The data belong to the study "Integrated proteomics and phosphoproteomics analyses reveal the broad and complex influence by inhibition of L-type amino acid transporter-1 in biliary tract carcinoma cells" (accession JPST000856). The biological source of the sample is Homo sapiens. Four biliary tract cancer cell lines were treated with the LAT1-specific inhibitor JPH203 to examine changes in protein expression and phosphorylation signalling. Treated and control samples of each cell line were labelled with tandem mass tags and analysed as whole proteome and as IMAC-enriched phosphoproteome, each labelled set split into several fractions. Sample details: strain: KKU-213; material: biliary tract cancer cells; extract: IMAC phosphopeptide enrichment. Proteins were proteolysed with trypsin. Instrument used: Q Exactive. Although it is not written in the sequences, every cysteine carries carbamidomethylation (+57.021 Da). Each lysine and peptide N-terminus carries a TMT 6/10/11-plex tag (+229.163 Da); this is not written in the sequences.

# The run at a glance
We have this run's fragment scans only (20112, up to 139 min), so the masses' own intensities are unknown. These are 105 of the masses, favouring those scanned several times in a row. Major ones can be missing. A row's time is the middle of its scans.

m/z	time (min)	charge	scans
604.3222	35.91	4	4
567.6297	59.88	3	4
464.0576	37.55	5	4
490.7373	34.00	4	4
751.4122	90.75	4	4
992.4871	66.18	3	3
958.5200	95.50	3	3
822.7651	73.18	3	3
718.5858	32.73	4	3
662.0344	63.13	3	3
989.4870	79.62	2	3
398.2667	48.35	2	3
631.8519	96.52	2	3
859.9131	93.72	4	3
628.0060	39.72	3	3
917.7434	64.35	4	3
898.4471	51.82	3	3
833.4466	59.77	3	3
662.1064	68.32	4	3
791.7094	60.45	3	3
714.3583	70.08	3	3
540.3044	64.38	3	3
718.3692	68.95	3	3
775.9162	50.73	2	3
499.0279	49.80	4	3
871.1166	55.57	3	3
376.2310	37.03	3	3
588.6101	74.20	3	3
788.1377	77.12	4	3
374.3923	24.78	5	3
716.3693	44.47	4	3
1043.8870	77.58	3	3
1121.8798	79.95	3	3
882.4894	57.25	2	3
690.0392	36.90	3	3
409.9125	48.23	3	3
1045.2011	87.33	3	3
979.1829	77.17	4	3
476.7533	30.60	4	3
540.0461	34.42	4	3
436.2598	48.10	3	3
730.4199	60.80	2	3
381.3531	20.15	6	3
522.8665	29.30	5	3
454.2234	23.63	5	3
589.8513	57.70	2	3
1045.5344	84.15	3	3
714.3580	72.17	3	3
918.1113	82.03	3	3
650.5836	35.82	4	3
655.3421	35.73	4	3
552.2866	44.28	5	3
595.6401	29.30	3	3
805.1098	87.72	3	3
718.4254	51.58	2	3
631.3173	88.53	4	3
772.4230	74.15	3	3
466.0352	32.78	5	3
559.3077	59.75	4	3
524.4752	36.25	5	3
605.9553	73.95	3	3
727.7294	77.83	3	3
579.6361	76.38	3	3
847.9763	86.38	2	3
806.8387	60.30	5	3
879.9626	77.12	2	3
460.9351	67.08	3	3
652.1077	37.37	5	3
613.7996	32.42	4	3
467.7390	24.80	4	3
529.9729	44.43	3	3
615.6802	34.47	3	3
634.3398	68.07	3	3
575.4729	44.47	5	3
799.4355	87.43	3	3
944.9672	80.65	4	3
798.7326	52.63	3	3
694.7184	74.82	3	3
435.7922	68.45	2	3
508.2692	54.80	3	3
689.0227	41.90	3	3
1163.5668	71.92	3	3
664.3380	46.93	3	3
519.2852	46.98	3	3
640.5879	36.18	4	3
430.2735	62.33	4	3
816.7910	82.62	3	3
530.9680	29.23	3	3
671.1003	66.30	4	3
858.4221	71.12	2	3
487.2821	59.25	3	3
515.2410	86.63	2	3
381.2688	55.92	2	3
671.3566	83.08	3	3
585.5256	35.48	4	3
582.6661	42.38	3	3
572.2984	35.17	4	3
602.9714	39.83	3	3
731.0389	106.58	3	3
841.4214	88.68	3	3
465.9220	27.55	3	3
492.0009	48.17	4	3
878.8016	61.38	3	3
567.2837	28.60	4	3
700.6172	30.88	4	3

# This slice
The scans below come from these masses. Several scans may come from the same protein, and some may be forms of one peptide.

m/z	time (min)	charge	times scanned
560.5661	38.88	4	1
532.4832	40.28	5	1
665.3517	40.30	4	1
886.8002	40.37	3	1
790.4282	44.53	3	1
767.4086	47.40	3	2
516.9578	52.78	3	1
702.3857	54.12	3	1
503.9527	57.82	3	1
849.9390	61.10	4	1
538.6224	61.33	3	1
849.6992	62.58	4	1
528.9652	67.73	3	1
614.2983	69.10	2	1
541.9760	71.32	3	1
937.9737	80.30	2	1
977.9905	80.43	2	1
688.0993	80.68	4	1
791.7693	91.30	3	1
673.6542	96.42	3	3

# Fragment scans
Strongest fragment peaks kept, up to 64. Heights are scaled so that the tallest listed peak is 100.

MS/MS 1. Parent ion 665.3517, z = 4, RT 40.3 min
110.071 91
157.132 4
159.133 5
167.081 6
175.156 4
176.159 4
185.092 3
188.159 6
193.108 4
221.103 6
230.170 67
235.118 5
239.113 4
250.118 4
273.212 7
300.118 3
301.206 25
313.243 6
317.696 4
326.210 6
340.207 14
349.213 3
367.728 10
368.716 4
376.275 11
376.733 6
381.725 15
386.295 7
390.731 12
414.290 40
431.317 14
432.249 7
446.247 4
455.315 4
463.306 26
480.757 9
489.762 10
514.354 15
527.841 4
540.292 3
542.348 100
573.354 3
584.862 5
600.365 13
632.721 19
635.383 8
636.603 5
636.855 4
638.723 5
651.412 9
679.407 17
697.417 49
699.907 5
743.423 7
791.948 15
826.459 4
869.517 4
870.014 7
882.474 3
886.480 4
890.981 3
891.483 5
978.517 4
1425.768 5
Ranked matches:
- ALQHTES[Phospho]PSETNKPHSK: 0.90
- ALQHT[Phospho]ESPSETNKPHSK: 0.10
Source protein: E3 ubiquitin-protein ligase TRIP12 (TRIP12, Q14669)
Matched peaks, assuming the first:
- 110.071: imm H
- 167.081: internal PS-H2O
- 185.092: internal PS
- 221.103: internal HT-H2O
- 230.170: tag ion
- 235.118: internal PH
- 239.113: internal HT
- 273.212: a1
- 301.206: b1
- 340.207: b4++
- 349.213: y4++
- 376.275: y1
- 381.725: b5-H2O++
- 386.295: a2
- 390.731: b5++
- 414.290: b2
- 446.247: b6-H2O++
- 455.315: internal KP
- 463.306: y2
- 489.762: b7-H3PO4++
- 514.354: a3
- 527.841: y5++
- 542.348: b3
- 573.354: internal TNK
- 584.862: y6++
- 600.365: y3
- 635.383: y7++
- 651.412: a4
- 679.407: b4
- 697.417: y4
- 699.907: y8++
- 743.423: y9++
- 791.948: y10++
- 826.459: y11-H3PO4++
- 886.480: internal PSETNK
- 890.981: y12-H3PO4++
- 891.483: b6-H2O
- 978.517: b7-H3PO4

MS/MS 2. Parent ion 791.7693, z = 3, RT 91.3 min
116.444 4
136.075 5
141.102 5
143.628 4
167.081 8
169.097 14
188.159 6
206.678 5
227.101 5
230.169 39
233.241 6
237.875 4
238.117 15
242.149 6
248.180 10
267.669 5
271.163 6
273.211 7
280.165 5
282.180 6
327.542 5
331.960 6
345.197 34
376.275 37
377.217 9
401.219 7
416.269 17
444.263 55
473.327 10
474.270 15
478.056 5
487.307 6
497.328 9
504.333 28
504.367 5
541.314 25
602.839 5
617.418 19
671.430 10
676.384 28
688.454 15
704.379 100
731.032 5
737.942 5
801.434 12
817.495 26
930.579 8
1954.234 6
Ranked matches:
- DVPYPPPLS[Phospho]PAIEAIQK: 0.99
Source protein: Prostaglandin reductase 2 (PTGR2, Q8N8N7)
Matched peaks:
- 136.075: imm Y
- 141.102: internal PA-CO
- 169.097: internal PA
- 230.169: tag ion
- 242.149: internal IQ
- 282.180: internal PAI
- 345.197: b1
- 376.275: y1
- 416.269: a2
- 444.263: b2
- 487.307: y2-NH3
- 504.333: y2
- 541.314: b3
- 617.418: y3
- 671.430: y4-NH3
- 676.384: a4
- 688.454: y4
- 704.379: b4
- 737.942: y12-H3PO4++
- 801.434: b5
- 817.495: y5
- 930.579: y6

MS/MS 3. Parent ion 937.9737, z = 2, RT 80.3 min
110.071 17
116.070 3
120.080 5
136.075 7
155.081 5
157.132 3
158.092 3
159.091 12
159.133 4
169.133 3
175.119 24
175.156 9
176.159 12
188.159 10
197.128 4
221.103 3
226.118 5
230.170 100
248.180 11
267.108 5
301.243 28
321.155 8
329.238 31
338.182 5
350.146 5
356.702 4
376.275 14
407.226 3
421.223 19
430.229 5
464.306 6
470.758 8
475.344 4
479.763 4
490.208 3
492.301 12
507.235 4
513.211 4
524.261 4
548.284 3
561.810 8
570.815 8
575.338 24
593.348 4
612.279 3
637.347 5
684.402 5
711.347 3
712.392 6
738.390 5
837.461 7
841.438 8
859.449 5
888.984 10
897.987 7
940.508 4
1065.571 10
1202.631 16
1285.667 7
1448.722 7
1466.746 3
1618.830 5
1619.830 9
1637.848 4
Ranked matches:
- VYT[Phospho]HEVVTLWYR: 0.99
Source protein: Cyclin-dependent kinase 1 (CDK1, P06493)
Matched peaks:
- 110.071: imm H
- 136.075: imm Y
- 158.092: y1-NH3
- 159.091: imm W
- 175.119: y1
- 230.170: tag ion
- 267.108: internal HE
- 301.243: a1
- 321.155: y2-NH3
- 329.238: b1
- 338.182: y2
- 464.306: a2
- 470.758: b6-H3PO4++
- 492.301: b2
- 507.235: y3-NH3
- 524.261: y3
- 570.815: b8-H3PO4++
- 575.338: b3-H3PO4
- 637.347: y4
- 712.392: b4-H3PO4
- 738.390: y5
- 837.461: y6
- 841.438: b5-H3PO4
- 888.984: precursor-H3PO4++
- 940.508: b6-H3PO4
- 1065.571: y8
- 1202.631: y9
- 1285.667: y10-H3PO4
- 1448.722: y11-H3PO4

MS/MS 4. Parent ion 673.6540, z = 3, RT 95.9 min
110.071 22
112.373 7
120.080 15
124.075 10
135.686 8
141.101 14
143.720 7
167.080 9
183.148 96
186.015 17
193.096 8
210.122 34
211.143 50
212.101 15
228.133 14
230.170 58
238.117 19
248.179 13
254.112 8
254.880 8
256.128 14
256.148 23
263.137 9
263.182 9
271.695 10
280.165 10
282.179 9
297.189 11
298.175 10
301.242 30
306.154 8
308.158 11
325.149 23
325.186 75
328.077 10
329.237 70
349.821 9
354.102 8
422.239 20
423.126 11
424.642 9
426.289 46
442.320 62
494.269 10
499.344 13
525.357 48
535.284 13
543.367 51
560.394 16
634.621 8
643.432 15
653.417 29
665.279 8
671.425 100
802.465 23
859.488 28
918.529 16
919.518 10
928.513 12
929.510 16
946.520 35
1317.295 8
Ranked matches:
- VLTQMGSPLNPISS[Phospho]VS[Phospho]: 0.45
- VLTQMGSPLNPIS[Phospho]S[Phospho]VS: 0.30
- VLTQMGSPLNPIS[Phospho]SVS[Phospho]: 0.20
Source protein: Mothers against decapentaplegic homolog 5 (SMAD5, Q99717)
Matched peaks, assuming the first:
- 186.015: y1
- 230.170: tag ion
- 280.165: internal SPL-H2O
- 298.175: internal SPL
- 301.242: a1
- 325.186: internal PLN
- 329.237: b1
- 354.102: y3-H3PO4
- 422.239: internal PLNP
- 442.320: b2
- 525.357: b3-H2O
- 543.367: b3
- 643.432: a4
- 653.417: b4-H2O
- 671.425: b4
- 802.465: b5
- 859.488: b6
- 918.529: a7
- 928.513: b7-H2O
- 946.520: b7

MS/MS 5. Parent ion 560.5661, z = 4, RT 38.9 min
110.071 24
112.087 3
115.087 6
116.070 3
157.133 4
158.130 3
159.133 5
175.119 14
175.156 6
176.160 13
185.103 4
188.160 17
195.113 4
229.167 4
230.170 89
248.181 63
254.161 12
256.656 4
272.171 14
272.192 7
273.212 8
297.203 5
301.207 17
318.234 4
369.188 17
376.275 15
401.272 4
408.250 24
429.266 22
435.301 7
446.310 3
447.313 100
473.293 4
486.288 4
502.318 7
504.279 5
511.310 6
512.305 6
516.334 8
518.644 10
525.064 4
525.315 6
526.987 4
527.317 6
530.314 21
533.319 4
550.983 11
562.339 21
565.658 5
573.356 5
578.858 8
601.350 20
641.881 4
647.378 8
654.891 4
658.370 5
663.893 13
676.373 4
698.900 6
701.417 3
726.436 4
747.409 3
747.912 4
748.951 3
Ranked matches:
- AQTAPTKT[Phospho]SPRN[Deamidated]AK: 0.85
Source protein: E3 ubiquitin-protein ligase TRIP12 (TRIP12, Q14669)
Matched peaks:
- 112.087: imm R-NH3
- 230.170: tag ion
- 273.212: a1
- 301.207: b1
- 369.188: internal PRN[Deamidated]
- 376.275: y1
- 401.272: a2
- 408.250: y5++
- 429.266: b2
- 447.313: y2
- 502.318: a3
- 512.305: b3-H2O
- 530.314: b3
- 562.339: y3
- 573.356: a4
- 578.858: b7++
- 601.350: b4
- 663.893: b9-H3PO4++
- 701.417: y4-NH3

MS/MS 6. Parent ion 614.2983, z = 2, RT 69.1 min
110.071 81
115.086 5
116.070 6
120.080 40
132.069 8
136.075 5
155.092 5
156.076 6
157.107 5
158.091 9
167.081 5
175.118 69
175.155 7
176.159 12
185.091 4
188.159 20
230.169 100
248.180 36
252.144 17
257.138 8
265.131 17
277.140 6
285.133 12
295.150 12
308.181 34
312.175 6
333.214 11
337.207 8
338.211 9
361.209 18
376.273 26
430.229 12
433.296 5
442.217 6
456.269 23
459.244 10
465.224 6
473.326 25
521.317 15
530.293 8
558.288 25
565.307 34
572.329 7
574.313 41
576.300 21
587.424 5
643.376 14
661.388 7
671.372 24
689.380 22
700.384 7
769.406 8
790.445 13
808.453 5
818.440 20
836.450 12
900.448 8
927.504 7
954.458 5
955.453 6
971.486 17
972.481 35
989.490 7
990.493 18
Ranked matches:
- MS[Phospho]QLFHR: 0.99
Source protein: E3 ubiquitin-protein ligase TRIP12 (TRIP12, Q14669)
Matched peaks:
- 110.071: imm H
- 120.080: imm F
- 157.107: y1-H2O
- 158.091: y1-NH3
- 175.118: y1
- 230.169: tag ion
- 295.150: y2-NH3
- 312.175: y2
- 333.214: a1
- 361.209: b1
- 430.229: b2-H3PO4
- 442.217: y3-NH3
- 459.244: y3
- 558.288: b3-H3PO4
- 565.307: precursor-H3PO4++
- 572.329: y4
- 671.372: b4-H3PO4
- 700.384: y5
- 769.406: y6-H3PO4
- 818.440: b5-H3PO4

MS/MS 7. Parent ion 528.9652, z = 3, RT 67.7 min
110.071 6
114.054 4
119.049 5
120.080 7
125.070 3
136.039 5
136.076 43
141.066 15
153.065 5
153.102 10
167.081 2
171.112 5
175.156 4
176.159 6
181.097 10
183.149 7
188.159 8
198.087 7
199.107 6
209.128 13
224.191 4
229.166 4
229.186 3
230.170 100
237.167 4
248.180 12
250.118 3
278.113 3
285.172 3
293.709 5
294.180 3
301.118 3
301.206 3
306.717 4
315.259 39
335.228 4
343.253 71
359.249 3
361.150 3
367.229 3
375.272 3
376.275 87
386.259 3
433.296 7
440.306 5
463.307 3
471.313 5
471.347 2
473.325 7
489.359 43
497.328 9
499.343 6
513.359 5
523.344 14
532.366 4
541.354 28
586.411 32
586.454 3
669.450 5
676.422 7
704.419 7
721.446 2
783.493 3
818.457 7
Ranked matches:
- IPTYNT[Phospho]PLK: 0.99
Source protein: Kinesin-like protein KIF23 (KIF23, Q02241)
Matched peaks:
- 136.076: imm Y
- 171.112: internal PT-CO
- 181.097: internal PT-H2O
- 199.107: internal PT
- 230.170: tag ion
- 250.118: internal YN-CO
- 278.113: internal YN
- 293.709: y3++
- 315.259: a1
- 335.228: y4-H3PO4++
- 343.253: b1
- 359.249: y1-NH3
- 376.275: y1
- 440.306: b2
- 471.347: y2-H2O
- 489.359: y2
- 513.359: a3
- 523.344: b3-H2O
- 541.354: b3
- 586.411: y3
- 669.450: y4-H3PO4
- 676.422: a4
- 704.419: b4
- 783.493: y5-H3PO4
- 818.457: b5

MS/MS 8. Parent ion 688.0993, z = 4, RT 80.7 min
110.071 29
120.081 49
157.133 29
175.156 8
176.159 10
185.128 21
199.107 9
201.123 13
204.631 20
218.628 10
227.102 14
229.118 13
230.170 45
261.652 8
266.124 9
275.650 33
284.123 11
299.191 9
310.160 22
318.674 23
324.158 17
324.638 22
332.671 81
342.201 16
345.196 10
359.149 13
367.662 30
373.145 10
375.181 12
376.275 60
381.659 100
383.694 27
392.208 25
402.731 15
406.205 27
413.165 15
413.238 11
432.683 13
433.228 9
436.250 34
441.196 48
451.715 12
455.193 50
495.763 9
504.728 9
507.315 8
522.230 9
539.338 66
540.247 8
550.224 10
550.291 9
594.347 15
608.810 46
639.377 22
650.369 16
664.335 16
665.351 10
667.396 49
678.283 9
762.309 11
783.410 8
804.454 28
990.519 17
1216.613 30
Ranked matches:
- S[Phospho]HNNFVAILDLPEGEHQYK: 0.99
Source protein: 5'-AMP-activated protein kinase subunit beta-1 (PRKAB1, Q9Y478)
Matched peaks:
- 110.071: imm H
- 120.081: imm F
- 157.133: internal AI-CO
- 185.128: internal AI
- 199.107: internal PE-CO
- 201.123: internal LD-CO
- 218.628: b2-H3PO4++
- 227.102: internal PE
- 229.118: internal LD
- 230.170: tag ion
- 266.124: internal HQ
- 275.650: b3-H3PO4++
- 284.123: internal PEG
- 324.638: b3++
- 332.671: b4-H3PO4++
- 342.201: internal ILD
- 373.145: b4-NH3++
- 376.275: y1
- 381.659: b4++
- 402.731: y4++
- 406.205: y8+++
- 413.165: internal PEGE
- 413.238: internal AILD
- 436.250: b2-H3PO4
- 455.193: b5++
- 495.763: y6++
- 504.728: b6++
- 539.338: y2
- 540.247: b7++
- 550.224: internal PEGEH
- 550.291: b3-H3PO4
- 608.810: y8++
- 650.369: y3-NH3
- 664.335: b4-H3PO4
- 665.351: y9++
- 667.396: y3
- 678.283: internal PEGEHQ
- 762.309: b4
- 804.454: y4
- 990.519: y6
- 1216.613: y8

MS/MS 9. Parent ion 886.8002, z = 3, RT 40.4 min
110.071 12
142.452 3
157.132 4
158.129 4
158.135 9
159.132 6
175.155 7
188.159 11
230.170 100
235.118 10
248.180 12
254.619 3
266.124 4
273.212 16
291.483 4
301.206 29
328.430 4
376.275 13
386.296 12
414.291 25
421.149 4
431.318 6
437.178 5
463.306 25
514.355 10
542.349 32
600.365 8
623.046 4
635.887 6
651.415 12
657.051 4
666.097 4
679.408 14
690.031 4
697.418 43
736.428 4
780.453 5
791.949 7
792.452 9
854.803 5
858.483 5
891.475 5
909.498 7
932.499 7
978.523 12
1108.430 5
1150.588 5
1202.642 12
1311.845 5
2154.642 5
Same neutral mass as scan 1, at another charge and at about the same time. Recurring here: that scan's b2, b3, b4, y1, y2, y3, y4 and y10++.
Ranked matches:
- ALQHTES[Phospho]PSETNKPHSK: 0.98
Source protein: E3 ubiquitin-protein ligase TRIP12 (TRIP12, Q14669)
Matched peaks:
- 110.071: imm H
- 230.170: tag ion
- 235.118: internal PH
- 266.124: internal QH
- 273.212: a1
- 301.206: b1
- 376.275: y1
- 386.296: a2
- 414.291: b2
- 463.306: y2
- 514.355: a3
- 542.349: b3
- 600.365: y3
- 651.415: a4
- 679.408: b4
- 697.418: y4
- 780.453: b5
- 791.949: y10++
- 792.452: y10++ 13C
- 909.498: b6
- 932.499: b13-H3PO4++
- 978.523: b7-H3PO4

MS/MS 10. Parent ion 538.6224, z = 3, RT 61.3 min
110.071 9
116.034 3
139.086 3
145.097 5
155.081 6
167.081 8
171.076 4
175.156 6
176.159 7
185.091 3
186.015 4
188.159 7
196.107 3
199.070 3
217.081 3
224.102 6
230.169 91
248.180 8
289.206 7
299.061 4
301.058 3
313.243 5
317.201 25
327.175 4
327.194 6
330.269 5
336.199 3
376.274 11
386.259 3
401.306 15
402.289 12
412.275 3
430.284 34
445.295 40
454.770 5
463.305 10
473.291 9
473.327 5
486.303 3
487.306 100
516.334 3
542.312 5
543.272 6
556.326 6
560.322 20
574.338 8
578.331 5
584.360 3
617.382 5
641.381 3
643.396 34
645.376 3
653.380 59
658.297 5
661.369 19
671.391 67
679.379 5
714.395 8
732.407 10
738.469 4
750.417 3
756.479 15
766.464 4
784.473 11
Ranked matches:
- SLGPSLATDKS[Phospho]: 0.95
Source protein: Thioredoxin-related transmembrane protein 1 (TMX1, Q9H3N1)
Matched peaks:
- 155.081: internal GP
- 167.081: internal PS-H2O
- 185.091: internal PS
- 186.015: y1
- 199.070: internal TD-H2O
- 217.081: internal TD
- 230.169: tag ion
- 289.206: a1
- 317.201: b1
- 402.289: a2
- 412.275: b2-H2O
- 430.284: b2
- 445.295: y2-H3PO4
- 473.291: internal DK
- 487.306: b3
- 543.272: y2
- 556.326: internal TDK-H2O
- 560.322: y3-H3PO4
- 574.338: internal TDK
- 584.360: b4
- 643.396: a5
- 645.376: internal ATDK
- 653.380: b5-H2O
- 658.297: y3
- 661.369: y4-H3PO4
- 671.391: b5
- 732.407: y5-H3PO4
- 756.479: a6
- 766.464: b6-H2O
- 784.473: b6

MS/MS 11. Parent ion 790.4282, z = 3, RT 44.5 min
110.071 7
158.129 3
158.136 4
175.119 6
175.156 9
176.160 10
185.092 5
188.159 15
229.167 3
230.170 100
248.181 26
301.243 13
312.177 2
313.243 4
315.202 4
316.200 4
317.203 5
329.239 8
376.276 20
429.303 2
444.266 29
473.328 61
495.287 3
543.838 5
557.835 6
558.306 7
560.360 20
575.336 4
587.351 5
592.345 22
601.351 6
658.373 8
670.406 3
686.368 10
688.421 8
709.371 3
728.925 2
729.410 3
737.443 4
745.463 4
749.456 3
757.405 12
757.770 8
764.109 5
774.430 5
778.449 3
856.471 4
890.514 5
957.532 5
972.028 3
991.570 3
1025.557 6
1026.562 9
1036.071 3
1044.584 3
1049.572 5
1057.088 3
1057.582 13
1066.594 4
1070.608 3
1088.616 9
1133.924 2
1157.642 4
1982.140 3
Ranked matches:
- VDNQAKS[Phospho]PTTTQSPK: 0.99
Source protein: E3 ubiquitin-protein ligase TRIP12 (TRIP12, Q14669)
Matched peaks:
- 185.092: internal SP
- 230.170: tag ion
- 301.243: a1
- 329.239: b1
- 376.276: y1
- 429.303: internal AK
- 444.266: b2
- 473.328: y2
- 557.835: b6++
- 558.306: b3
- 560.360: y3
- 592.345: b7-H3PO4++
- 658.373: a4
- 670.406: y4-H2O
- 686.368: b4
- 688.421: y4
- 729.410: a5
- 757.405: b5
- 757.770: precursor-H3PO4+++
- 856.471: b12-H3PO4++
- 890.514: y6
- 972.028: y14-H3PO4++
- 991.570: y7
- 1070.608: y8-H2O
- 1088.616: y8
- 1157.642: y9-H3PO4

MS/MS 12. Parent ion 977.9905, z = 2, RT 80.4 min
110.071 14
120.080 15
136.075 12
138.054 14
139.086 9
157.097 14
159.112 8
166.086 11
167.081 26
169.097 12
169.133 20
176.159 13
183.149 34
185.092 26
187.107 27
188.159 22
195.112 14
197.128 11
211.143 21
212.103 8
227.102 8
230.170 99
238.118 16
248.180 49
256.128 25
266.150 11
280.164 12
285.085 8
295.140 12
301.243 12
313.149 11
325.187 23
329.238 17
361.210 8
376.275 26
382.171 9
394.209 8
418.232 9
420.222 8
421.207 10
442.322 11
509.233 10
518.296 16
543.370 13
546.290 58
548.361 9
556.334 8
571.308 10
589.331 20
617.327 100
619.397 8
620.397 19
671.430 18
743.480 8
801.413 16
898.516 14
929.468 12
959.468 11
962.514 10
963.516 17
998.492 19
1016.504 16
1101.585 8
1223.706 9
Ranked matches:
- VLTQM[Oxidation]GSPLNPIS[Phospho]SVS: 0.35
- VLTQM[Oxidation]GSPLNPISSVS[Phospho]: 0.30
- VLTQM[Oxidation]GSPLNPISS[Phospho]VS: 0.25
Source protein: Mothers against decapentaplegic homolog 5 (SMAD5, Q99717)
Matched peaks, assuming the first:
- 187.107: y2-H2O
- 230.170: tag ion
- 301.243: a1
- 329.238: b1
- 442.322: b2
- 543.370: b3
- 571.308: y6-H3PO4
- 671.430: b4
- 898.516: b7-CH4SO
- 962.514: b7

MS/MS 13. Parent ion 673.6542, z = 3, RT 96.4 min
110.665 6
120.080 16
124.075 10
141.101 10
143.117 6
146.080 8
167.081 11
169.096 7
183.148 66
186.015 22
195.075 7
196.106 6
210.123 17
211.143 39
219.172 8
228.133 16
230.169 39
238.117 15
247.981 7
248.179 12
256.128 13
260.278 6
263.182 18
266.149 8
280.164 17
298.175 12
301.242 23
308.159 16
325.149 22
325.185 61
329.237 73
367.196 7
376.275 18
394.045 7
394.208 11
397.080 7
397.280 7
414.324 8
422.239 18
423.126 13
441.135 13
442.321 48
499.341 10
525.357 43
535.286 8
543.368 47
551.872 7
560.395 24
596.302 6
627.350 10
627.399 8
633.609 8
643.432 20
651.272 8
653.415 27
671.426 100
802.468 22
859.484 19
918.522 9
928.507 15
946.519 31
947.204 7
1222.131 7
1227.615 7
Ranked matches:
- VLTQMGSPLNPIS[Phospho]SVS[Phospho]: 0.40
- VLTQMGSPLNPISS[Phospho]VS[Phospho]: 0.30
- VLTQMGSPLNPIS[Phospho]S[Phospho]VS: 0.25
Source protein: Mothers against decapentaplegic homolog 5 (SMAD5, Q99717)
Matched peaks, assuming the first:
- 183.148: internal PL-CO
- 186.015: y1
- 211.143: internal PL
- 228.133: internal LN
- 230.169: tag ion
- 280.164: internal SPL-H2O
- 298.175: internal SPL
- 301.242: a1
- 325.185: internal PLN
- 329.237: b1
- 414.324: a2
- 422.239: internal PLNP
- 441.135: y4-H3PO4
- 442.321: b2
- 525.357: b3-H2O
- 543.368: b3
- 643.432: a4
- 651.272: y6-H3PO4
- 653.415: b4-H2O
- 671.426: b4
- 802.468: b5
- 859.484: b6
- 918.522: a7
- 928.507: b7-H2O
- 946.519: b7

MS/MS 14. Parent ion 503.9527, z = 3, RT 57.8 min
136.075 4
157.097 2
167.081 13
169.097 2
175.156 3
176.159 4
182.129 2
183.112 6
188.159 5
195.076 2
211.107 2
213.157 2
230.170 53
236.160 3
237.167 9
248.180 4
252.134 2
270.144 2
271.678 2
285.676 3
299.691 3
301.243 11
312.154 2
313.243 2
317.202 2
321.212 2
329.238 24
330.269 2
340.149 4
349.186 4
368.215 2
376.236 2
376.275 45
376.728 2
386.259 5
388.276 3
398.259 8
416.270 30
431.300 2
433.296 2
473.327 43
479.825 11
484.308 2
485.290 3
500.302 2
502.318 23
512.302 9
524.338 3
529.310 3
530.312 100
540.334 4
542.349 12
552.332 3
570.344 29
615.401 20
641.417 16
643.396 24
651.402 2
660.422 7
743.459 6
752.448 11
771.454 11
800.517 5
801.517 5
Ranked matches:
- VSNLQVS[Phospho]PK: 0.99
Source protein: Phosphatidylinositol 4-phosphate 3-kinase C2 domain-containing subunit alpha (PIK3C2A, O00443)
Matched peaks:
- 230.170: tag ion
- 237.167: y2++
- 271.678: y3-H3PO4++
- 301.243: a1
- 312.154: y3-NH3++
- 321.212: y4-H3PO4++
- 329.238: b1
- 376.275: y1
- 388.276: a2
- 398.259: b2-H2O
- 416.270: b2
- 473.327: y2
- 502.318: a3
- 512.302: b3-H2O
- 530.312: b3
- 542.349: y3-H3PO4
- 615.401: a4
- 641.417: y4-H3PO4
- 643.396: b4
- 743.459: a5
- 771.454: b5

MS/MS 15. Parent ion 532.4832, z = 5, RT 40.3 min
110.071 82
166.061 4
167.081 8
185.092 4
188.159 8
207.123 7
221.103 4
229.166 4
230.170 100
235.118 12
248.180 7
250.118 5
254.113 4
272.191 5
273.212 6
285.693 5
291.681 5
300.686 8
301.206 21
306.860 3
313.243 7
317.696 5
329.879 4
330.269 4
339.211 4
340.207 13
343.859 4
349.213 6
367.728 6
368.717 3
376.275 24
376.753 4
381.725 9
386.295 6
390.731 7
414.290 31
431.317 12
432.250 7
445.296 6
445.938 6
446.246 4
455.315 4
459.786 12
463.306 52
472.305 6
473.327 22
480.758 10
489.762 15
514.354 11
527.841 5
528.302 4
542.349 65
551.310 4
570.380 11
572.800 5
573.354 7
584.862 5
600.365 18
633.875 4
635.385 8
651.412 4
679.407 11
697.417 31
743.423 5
The same neutral mass as scan 9, at another charge and at about the same time. A modification may sit on another residue here, which would move the fragments between the two sites. Shared peaks include scan 9's b1, b2, b3, b4, y1, y2, y3 and y4.
Ranked matches:
- ALQHT[Phospho]ESPSETNKPHSK: 0.60
- ALQHTES[Phospho]PSETNKPHSK: 0.40
Source protein: E3 ubiquitin-protein ligase TRIP12 (TRIP12, Q14669)
Matched peaks, assuming the first:
- 110.071: imm H
- 167.081: internal SP-H2O
- 185.092: internal SP
- 207.123: internal PH-CO
- 230.170: tag ion
- 235.118: internal PH
- 273.212: a1
- 291.681: y3-H2O++
- 300.686: y3++
- 301.206: b1
- 340.207: b4++
- 349.213: y4++
- 376.275: y1
- 381.725: b5-H3PO4++
- 386.295: a2
- 414.290: b2
- 445.296: y2-H2O
- 446.246: b6-H3PO4++
- 455.315: internal KP
- 463.306: y2
- 472.305: internal NK
- 489.762: b7-H3PO4++
- 514.354: a3
- 527.841: y5++
- 528.302: y10+++
- 542.349: b3
- 573.354: internal TNK
- 584.862: y6++
- 600.365: y3
- 635.385: y7++
- 651.412: a4
- 679.407: b4
- 697.417: y4
- 743.423: y9++

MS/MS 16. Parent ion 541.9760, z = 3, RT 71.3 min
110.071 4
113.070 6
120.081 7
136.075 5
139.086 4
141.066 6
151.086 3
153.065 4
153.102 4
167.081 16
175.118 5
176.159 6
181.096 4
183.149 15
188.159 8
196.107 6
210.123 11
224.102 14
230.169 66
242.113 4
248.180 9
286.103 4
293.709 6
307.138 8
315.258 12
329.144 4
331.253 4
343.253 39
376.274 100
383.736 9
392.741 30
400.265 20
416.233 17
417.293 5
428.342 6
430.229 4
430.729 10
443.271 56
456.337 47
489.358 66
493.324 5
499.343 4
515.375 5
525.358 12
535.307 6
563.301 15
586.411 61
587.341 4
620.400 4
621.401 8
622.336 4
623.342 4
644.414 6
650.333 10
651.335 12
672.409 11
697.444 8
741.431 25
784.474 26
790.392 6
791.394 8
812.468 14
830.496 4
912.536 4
Ranked matches:
- LLSES[Phospho]AQPLK: 0.90
- LLS[Phospho]ESAQPLK: 0.05
Source protein: Thioredoxin-related transmembrane protein 1 (TMX1, Q9H3N1)
Matched peaks, assuming the first:
- 230.169: tag ion
- 293.709: y3++
- 315.258: a1
- 343.253: b1
- 376.274: y1
- 428.342: a2
- 456.337: b2
- 489.358: y2
- 515.375: a3
- 525.358: b3-H2O
- 586.411: y3
- 644.414: a4
- 672.409: b4
- 697.444: y4-NH3
- 741.431: b5-H3PO4
- 812.468: b6-H3PO4

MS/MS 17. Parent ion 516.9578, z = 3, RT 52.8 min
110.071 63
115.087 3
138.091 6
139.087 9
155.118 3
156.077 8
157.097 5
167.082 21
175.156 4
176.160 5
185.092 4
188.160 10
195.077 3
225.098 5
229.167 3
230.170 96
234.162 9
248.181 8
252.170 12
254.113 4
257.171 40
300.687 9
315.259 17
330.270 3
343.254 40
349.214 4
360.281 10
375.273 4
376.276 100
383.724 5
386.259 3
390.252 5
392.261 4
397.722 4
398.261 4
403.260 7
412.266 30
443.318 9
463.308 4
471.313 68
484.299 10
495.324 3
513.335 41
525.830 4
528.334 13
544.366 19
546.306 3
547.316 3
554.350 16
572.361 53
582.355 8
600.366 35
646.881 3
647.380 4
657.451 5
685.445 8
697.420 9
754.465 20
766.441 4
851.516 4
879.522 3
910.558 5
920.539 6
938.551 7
Ranked matches:
- LQTLS[Phospho]PSHK: 0.99
Source protein: Zinc finger C2HC domain-containing protein 1A (ZC2HC1A, Q96GY0)
Matched peaks:
- 110.071: imm H
- 157.097: internal PS-CO
- 167.082: internal PS-H2O
- 185.092: internal PS
- 225.098: internal SH
- 230.170: tag ion
- 257.171: y2++
- 300.687: y3++
- 315.259: a1
- 343.254: b1
- 349.214: y4++
- 376.276: y1
- 383.724: y5-H3PO4++
- 443.318: a2
- 471.313: b2
- 484.299: precursor-H3PO4+++
- 495.324: y2-H2O
- 513.335: y2
- 544.366: a3
- 554.350: b3-H2O
- 572.361: b3
- 582.355: y3-H2O
- 600.366: y3
- 657.451: a4
- 685.445: b4
- 697.420: y4
- 754.465: b5-H3PO4
- 766.441: y5-H3PO4
- 851.516: b6-H3PO4
- 879.522: y6-H3PO4
- 938.551: b7-H3PO4

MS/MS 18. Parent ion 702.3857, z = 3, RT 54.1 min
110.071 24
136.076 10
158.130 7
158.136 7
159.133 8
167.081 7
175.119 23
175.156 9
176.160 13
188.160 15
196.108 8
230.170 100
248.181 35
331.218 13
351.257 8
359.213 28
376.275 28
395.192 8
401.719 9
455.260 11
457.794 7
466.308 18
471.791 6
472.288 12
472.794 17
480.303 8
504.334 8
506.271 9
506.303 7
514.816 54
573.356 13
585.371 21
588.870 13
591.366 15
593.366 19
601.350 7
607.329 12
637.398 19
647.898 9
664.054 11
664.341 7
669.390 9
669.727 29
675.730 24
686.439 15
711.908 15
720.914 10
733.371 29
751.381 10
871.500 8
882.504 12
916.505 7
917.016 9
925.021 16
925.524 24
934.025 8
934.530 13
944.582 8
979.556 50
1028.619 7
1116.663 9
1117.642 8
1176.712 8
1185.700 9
Ranked matches:
- KRSES[Phospho]PPAELPSLR: 0.90
Source protein: E3 ubiquitin-protein ligase TRIP12 (TRIP12, Q14669)
Matched peaks:
- 175.119: y1
- 230.170: tag ion
- 395.192: internal PPAE
- 455.260: y4-NH3
- 471.791: b4-NH3++
- 472.288: y4
- 480.303: b4++
- 514.816: b5-H3PO4++
- 585.371: y5
- 669.727: precursor-H3PO4+++
- 711.908: b9-H3PO4++
- 882.504: y8
- 979.556: y9
- 1028.619: b5-H3PO4

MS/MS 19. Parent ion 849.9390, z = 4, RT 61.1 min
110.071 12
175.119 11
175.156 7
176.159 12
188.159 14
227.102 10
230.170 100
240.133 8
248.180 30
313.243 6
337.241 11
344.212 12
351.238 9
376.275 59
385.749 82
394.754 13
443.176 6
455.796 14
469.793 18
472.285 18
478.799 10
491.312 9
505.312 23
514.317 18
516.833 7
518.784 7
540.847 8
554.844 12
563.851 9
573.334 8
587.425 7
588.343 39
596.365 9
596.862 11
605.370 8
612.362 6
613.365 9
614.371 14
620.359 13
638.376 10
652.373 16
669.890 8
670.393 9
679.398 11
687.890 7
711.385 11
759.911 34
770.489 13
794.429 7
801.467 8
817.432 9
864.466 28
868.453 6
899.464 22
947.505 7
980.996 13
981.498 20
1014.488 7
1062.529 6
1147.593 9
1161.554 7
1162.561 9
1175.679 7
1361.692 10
Ranked matches:
- NKS[Phospho]PAAVTEPETNKFDSTGYDK selected as M+1: 0.99
Source protein: Katanin p60 ATPase-containing subunit A1 (KATNA1, O75449)
Matched peaks:
- 230.170: tag ion
- 240.133: internal PAA
- 344.212: b1
- 351.238: b2++
- 376.275: y1
- 385.749: b3-H3PO4++
- 469.793: b5-H3PO4++
- 505.312: b6-H3PO4++
- 518.784: b5++
- 554.844: b7-H3PO4++
- 605.370: b8-H3PO4++
- 620.359: internal KFD
- 669.890: b9-H3PO4++
- 670.393: b9-H3PO4++ 13C
- 711.385: y4
- 759.911: y9++
- 770.489: b3-H3PO4
- 794.429: y5-H2O
- 899.464: y6
- 947.505: b4-H2O
- 1014.488: y7
- 1161.554: y8
- 1162.561: y8 13C

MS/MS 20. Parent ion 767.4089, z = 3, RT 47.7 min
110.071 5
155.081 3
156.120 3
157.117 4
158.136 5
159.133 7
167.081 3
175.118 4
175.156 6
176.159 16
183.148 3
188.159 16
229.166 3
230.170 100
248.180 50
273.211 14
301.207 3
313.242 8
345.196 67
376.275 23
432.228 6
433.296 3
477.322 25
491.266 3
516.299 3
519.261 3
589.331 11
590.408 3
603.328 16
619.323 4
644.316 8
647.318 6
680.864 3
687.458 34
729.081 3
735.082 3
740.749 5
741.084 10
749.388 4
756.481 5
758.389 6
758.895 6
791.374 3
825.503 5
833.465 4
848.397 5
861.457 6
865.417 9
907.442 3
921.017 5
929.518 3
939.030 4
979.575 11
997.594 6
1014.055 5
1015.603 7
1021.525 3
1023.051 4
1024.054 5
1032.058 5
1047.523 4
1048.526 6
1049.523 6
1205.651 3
Ranked matches: unknown

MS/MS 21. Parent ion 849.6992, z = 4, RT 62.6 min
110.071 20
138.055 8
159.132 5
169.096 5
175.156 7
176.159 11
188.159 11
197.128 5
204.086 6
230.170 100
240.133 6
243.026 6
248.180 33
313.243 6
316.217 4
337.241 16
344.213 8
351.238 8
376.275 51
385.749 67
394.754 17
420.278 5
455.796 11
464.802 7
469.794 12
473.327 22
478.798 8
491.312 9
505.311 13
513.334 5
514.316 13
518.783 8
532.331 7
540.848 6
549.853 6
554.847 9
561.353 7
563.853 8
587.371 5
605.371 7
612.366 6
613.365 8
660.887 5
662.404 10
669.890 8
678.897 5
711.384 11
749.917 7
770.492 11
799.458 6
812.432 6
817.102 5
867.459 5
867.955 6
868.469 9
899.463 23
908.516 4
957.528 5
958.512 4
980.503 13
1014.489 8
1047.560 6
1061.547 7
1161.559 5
Ranked matches:
- NKS[Phospho]PAAVTEPETNKFDSTGYDK: 0.90
Source protein: Katanin p60 ATPase-containing subunit A1 (KATNA1, O75449)
Matched peaks:
- 230.170: tag ion
- 240.133: internal PAA
- 316.217: a1
- 344.213: b1
- 351.238: b2++
- 376.275: y1
- 385.749: b3-H3PO4++
- 469.794: b5-H3PO4++
- 505.311: b6-H3PO4++
- 518.783: b5++
- 554.847: b7-H3PO4++
- 605.371: b8-H3PO4++
- 669.890: b9-H3PO4++
- 711.384: y4
- 770.492: b3-H3PO4
- 812.432: y5
- 867.459: y11++
- 867.955: y11++ 13C
- 868.469: b3
- 899.463: y6
- 980.503: y13++
- 1014.489: y7
- 1161.559: y8

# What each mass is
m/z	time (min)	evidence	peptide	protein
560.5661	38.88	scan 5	AQTAPTKT[Phospho]SPRN[Deamidated]AK	TRIP12
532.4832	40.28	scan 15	ALQHT[Phospho]ESPSETNKPHSK (site uncertain)	TRIP12
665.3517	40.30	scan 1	ALQHTES[Phospho]PSETNKPHSK (site uncertain)	TRIP12
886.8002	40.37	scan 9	ALQHTES[Phospho]PSETNKPHSK	TRIP12
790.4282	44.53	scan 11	VDNQAKS[Phospho]PTTTQSPK	TRIP12
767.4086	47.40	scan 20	not assigned	-
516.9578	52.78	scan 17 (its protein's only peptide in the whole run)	LQTLS[Phospho]PSHK	ZC2HC1A (rests on one peptide)
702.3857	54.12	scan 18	KRSES[Phospho]PPAELPSLR	TRIP12
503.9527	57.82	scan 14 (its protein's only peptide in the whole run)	VSNLQVS[Phospho]PK	PIK3C2A (rests on one peptide)
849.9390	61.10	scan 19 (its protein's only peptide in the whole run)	NKS[Phospho]PAAVTEPETNKFDSTGYDK selected as M+1	KATNA1 (rests on one peptide)
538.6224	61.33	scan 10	SLGPSLATDKS[Phospho]	TMX1
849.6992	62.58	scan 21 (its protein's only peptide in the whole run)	NKS[Phospho]PAAVTEPETNKFDSTGYDK	KATNA1 (rests on one peptide)
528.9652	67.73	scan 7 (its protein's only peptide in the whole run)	IPTYNT[Phospho]PLK	KIF23 (rests on one peptide)
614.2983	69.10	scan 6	MS[Phospho]QLFHR	TRIP12
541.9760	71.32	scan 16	LLSES[Phospho]AQPLK (site uncertain)	TMX1
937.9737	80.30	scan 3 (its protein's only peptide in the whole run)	VYT[Phospho]HEVVTLWYR	CDK1 (rests on one peptide)
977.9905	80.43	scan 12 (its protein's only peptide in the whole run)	VLTQM[Oxidation]GSPLNPIS[Phospho]SVS (site uncertain)	SMAD5 (rests on one peptide)
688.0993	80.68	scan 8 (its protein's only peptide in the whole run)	S[Phospho]HNNFVAILDLPEGEHQYK	PRKAB1 (rests on one peptide)
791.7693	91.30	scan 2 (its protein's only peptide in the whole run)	DVPYPPPLS[Phospho]PAIEAIQK	PTGR2 (rests on one peptide)
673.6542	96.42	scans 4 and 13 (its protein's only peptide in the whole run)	VLTQMGSPLNPISS[Phospho]VS[Phospho] (site uncertain)	SMAD5 (rests on one peptide)

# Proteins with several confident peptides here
- Scans 1, 5, 6, 9, 11, 15 and 18: 5 peptides of E3 ubiquitin-protein ligase TRIP12 (TRIP12, Q14669). These scans cover residues 94-110, 308-321, 423-429, 1024-1038 and 1419-1432 of its 1992 residues.
- Scans 10 and 16: 2 peptides of Thioredoxin-related transmembrane protein 1 (TMX1, Q9H3N1). These scans cover residues 224-233 and 270-280 of its 280 residues.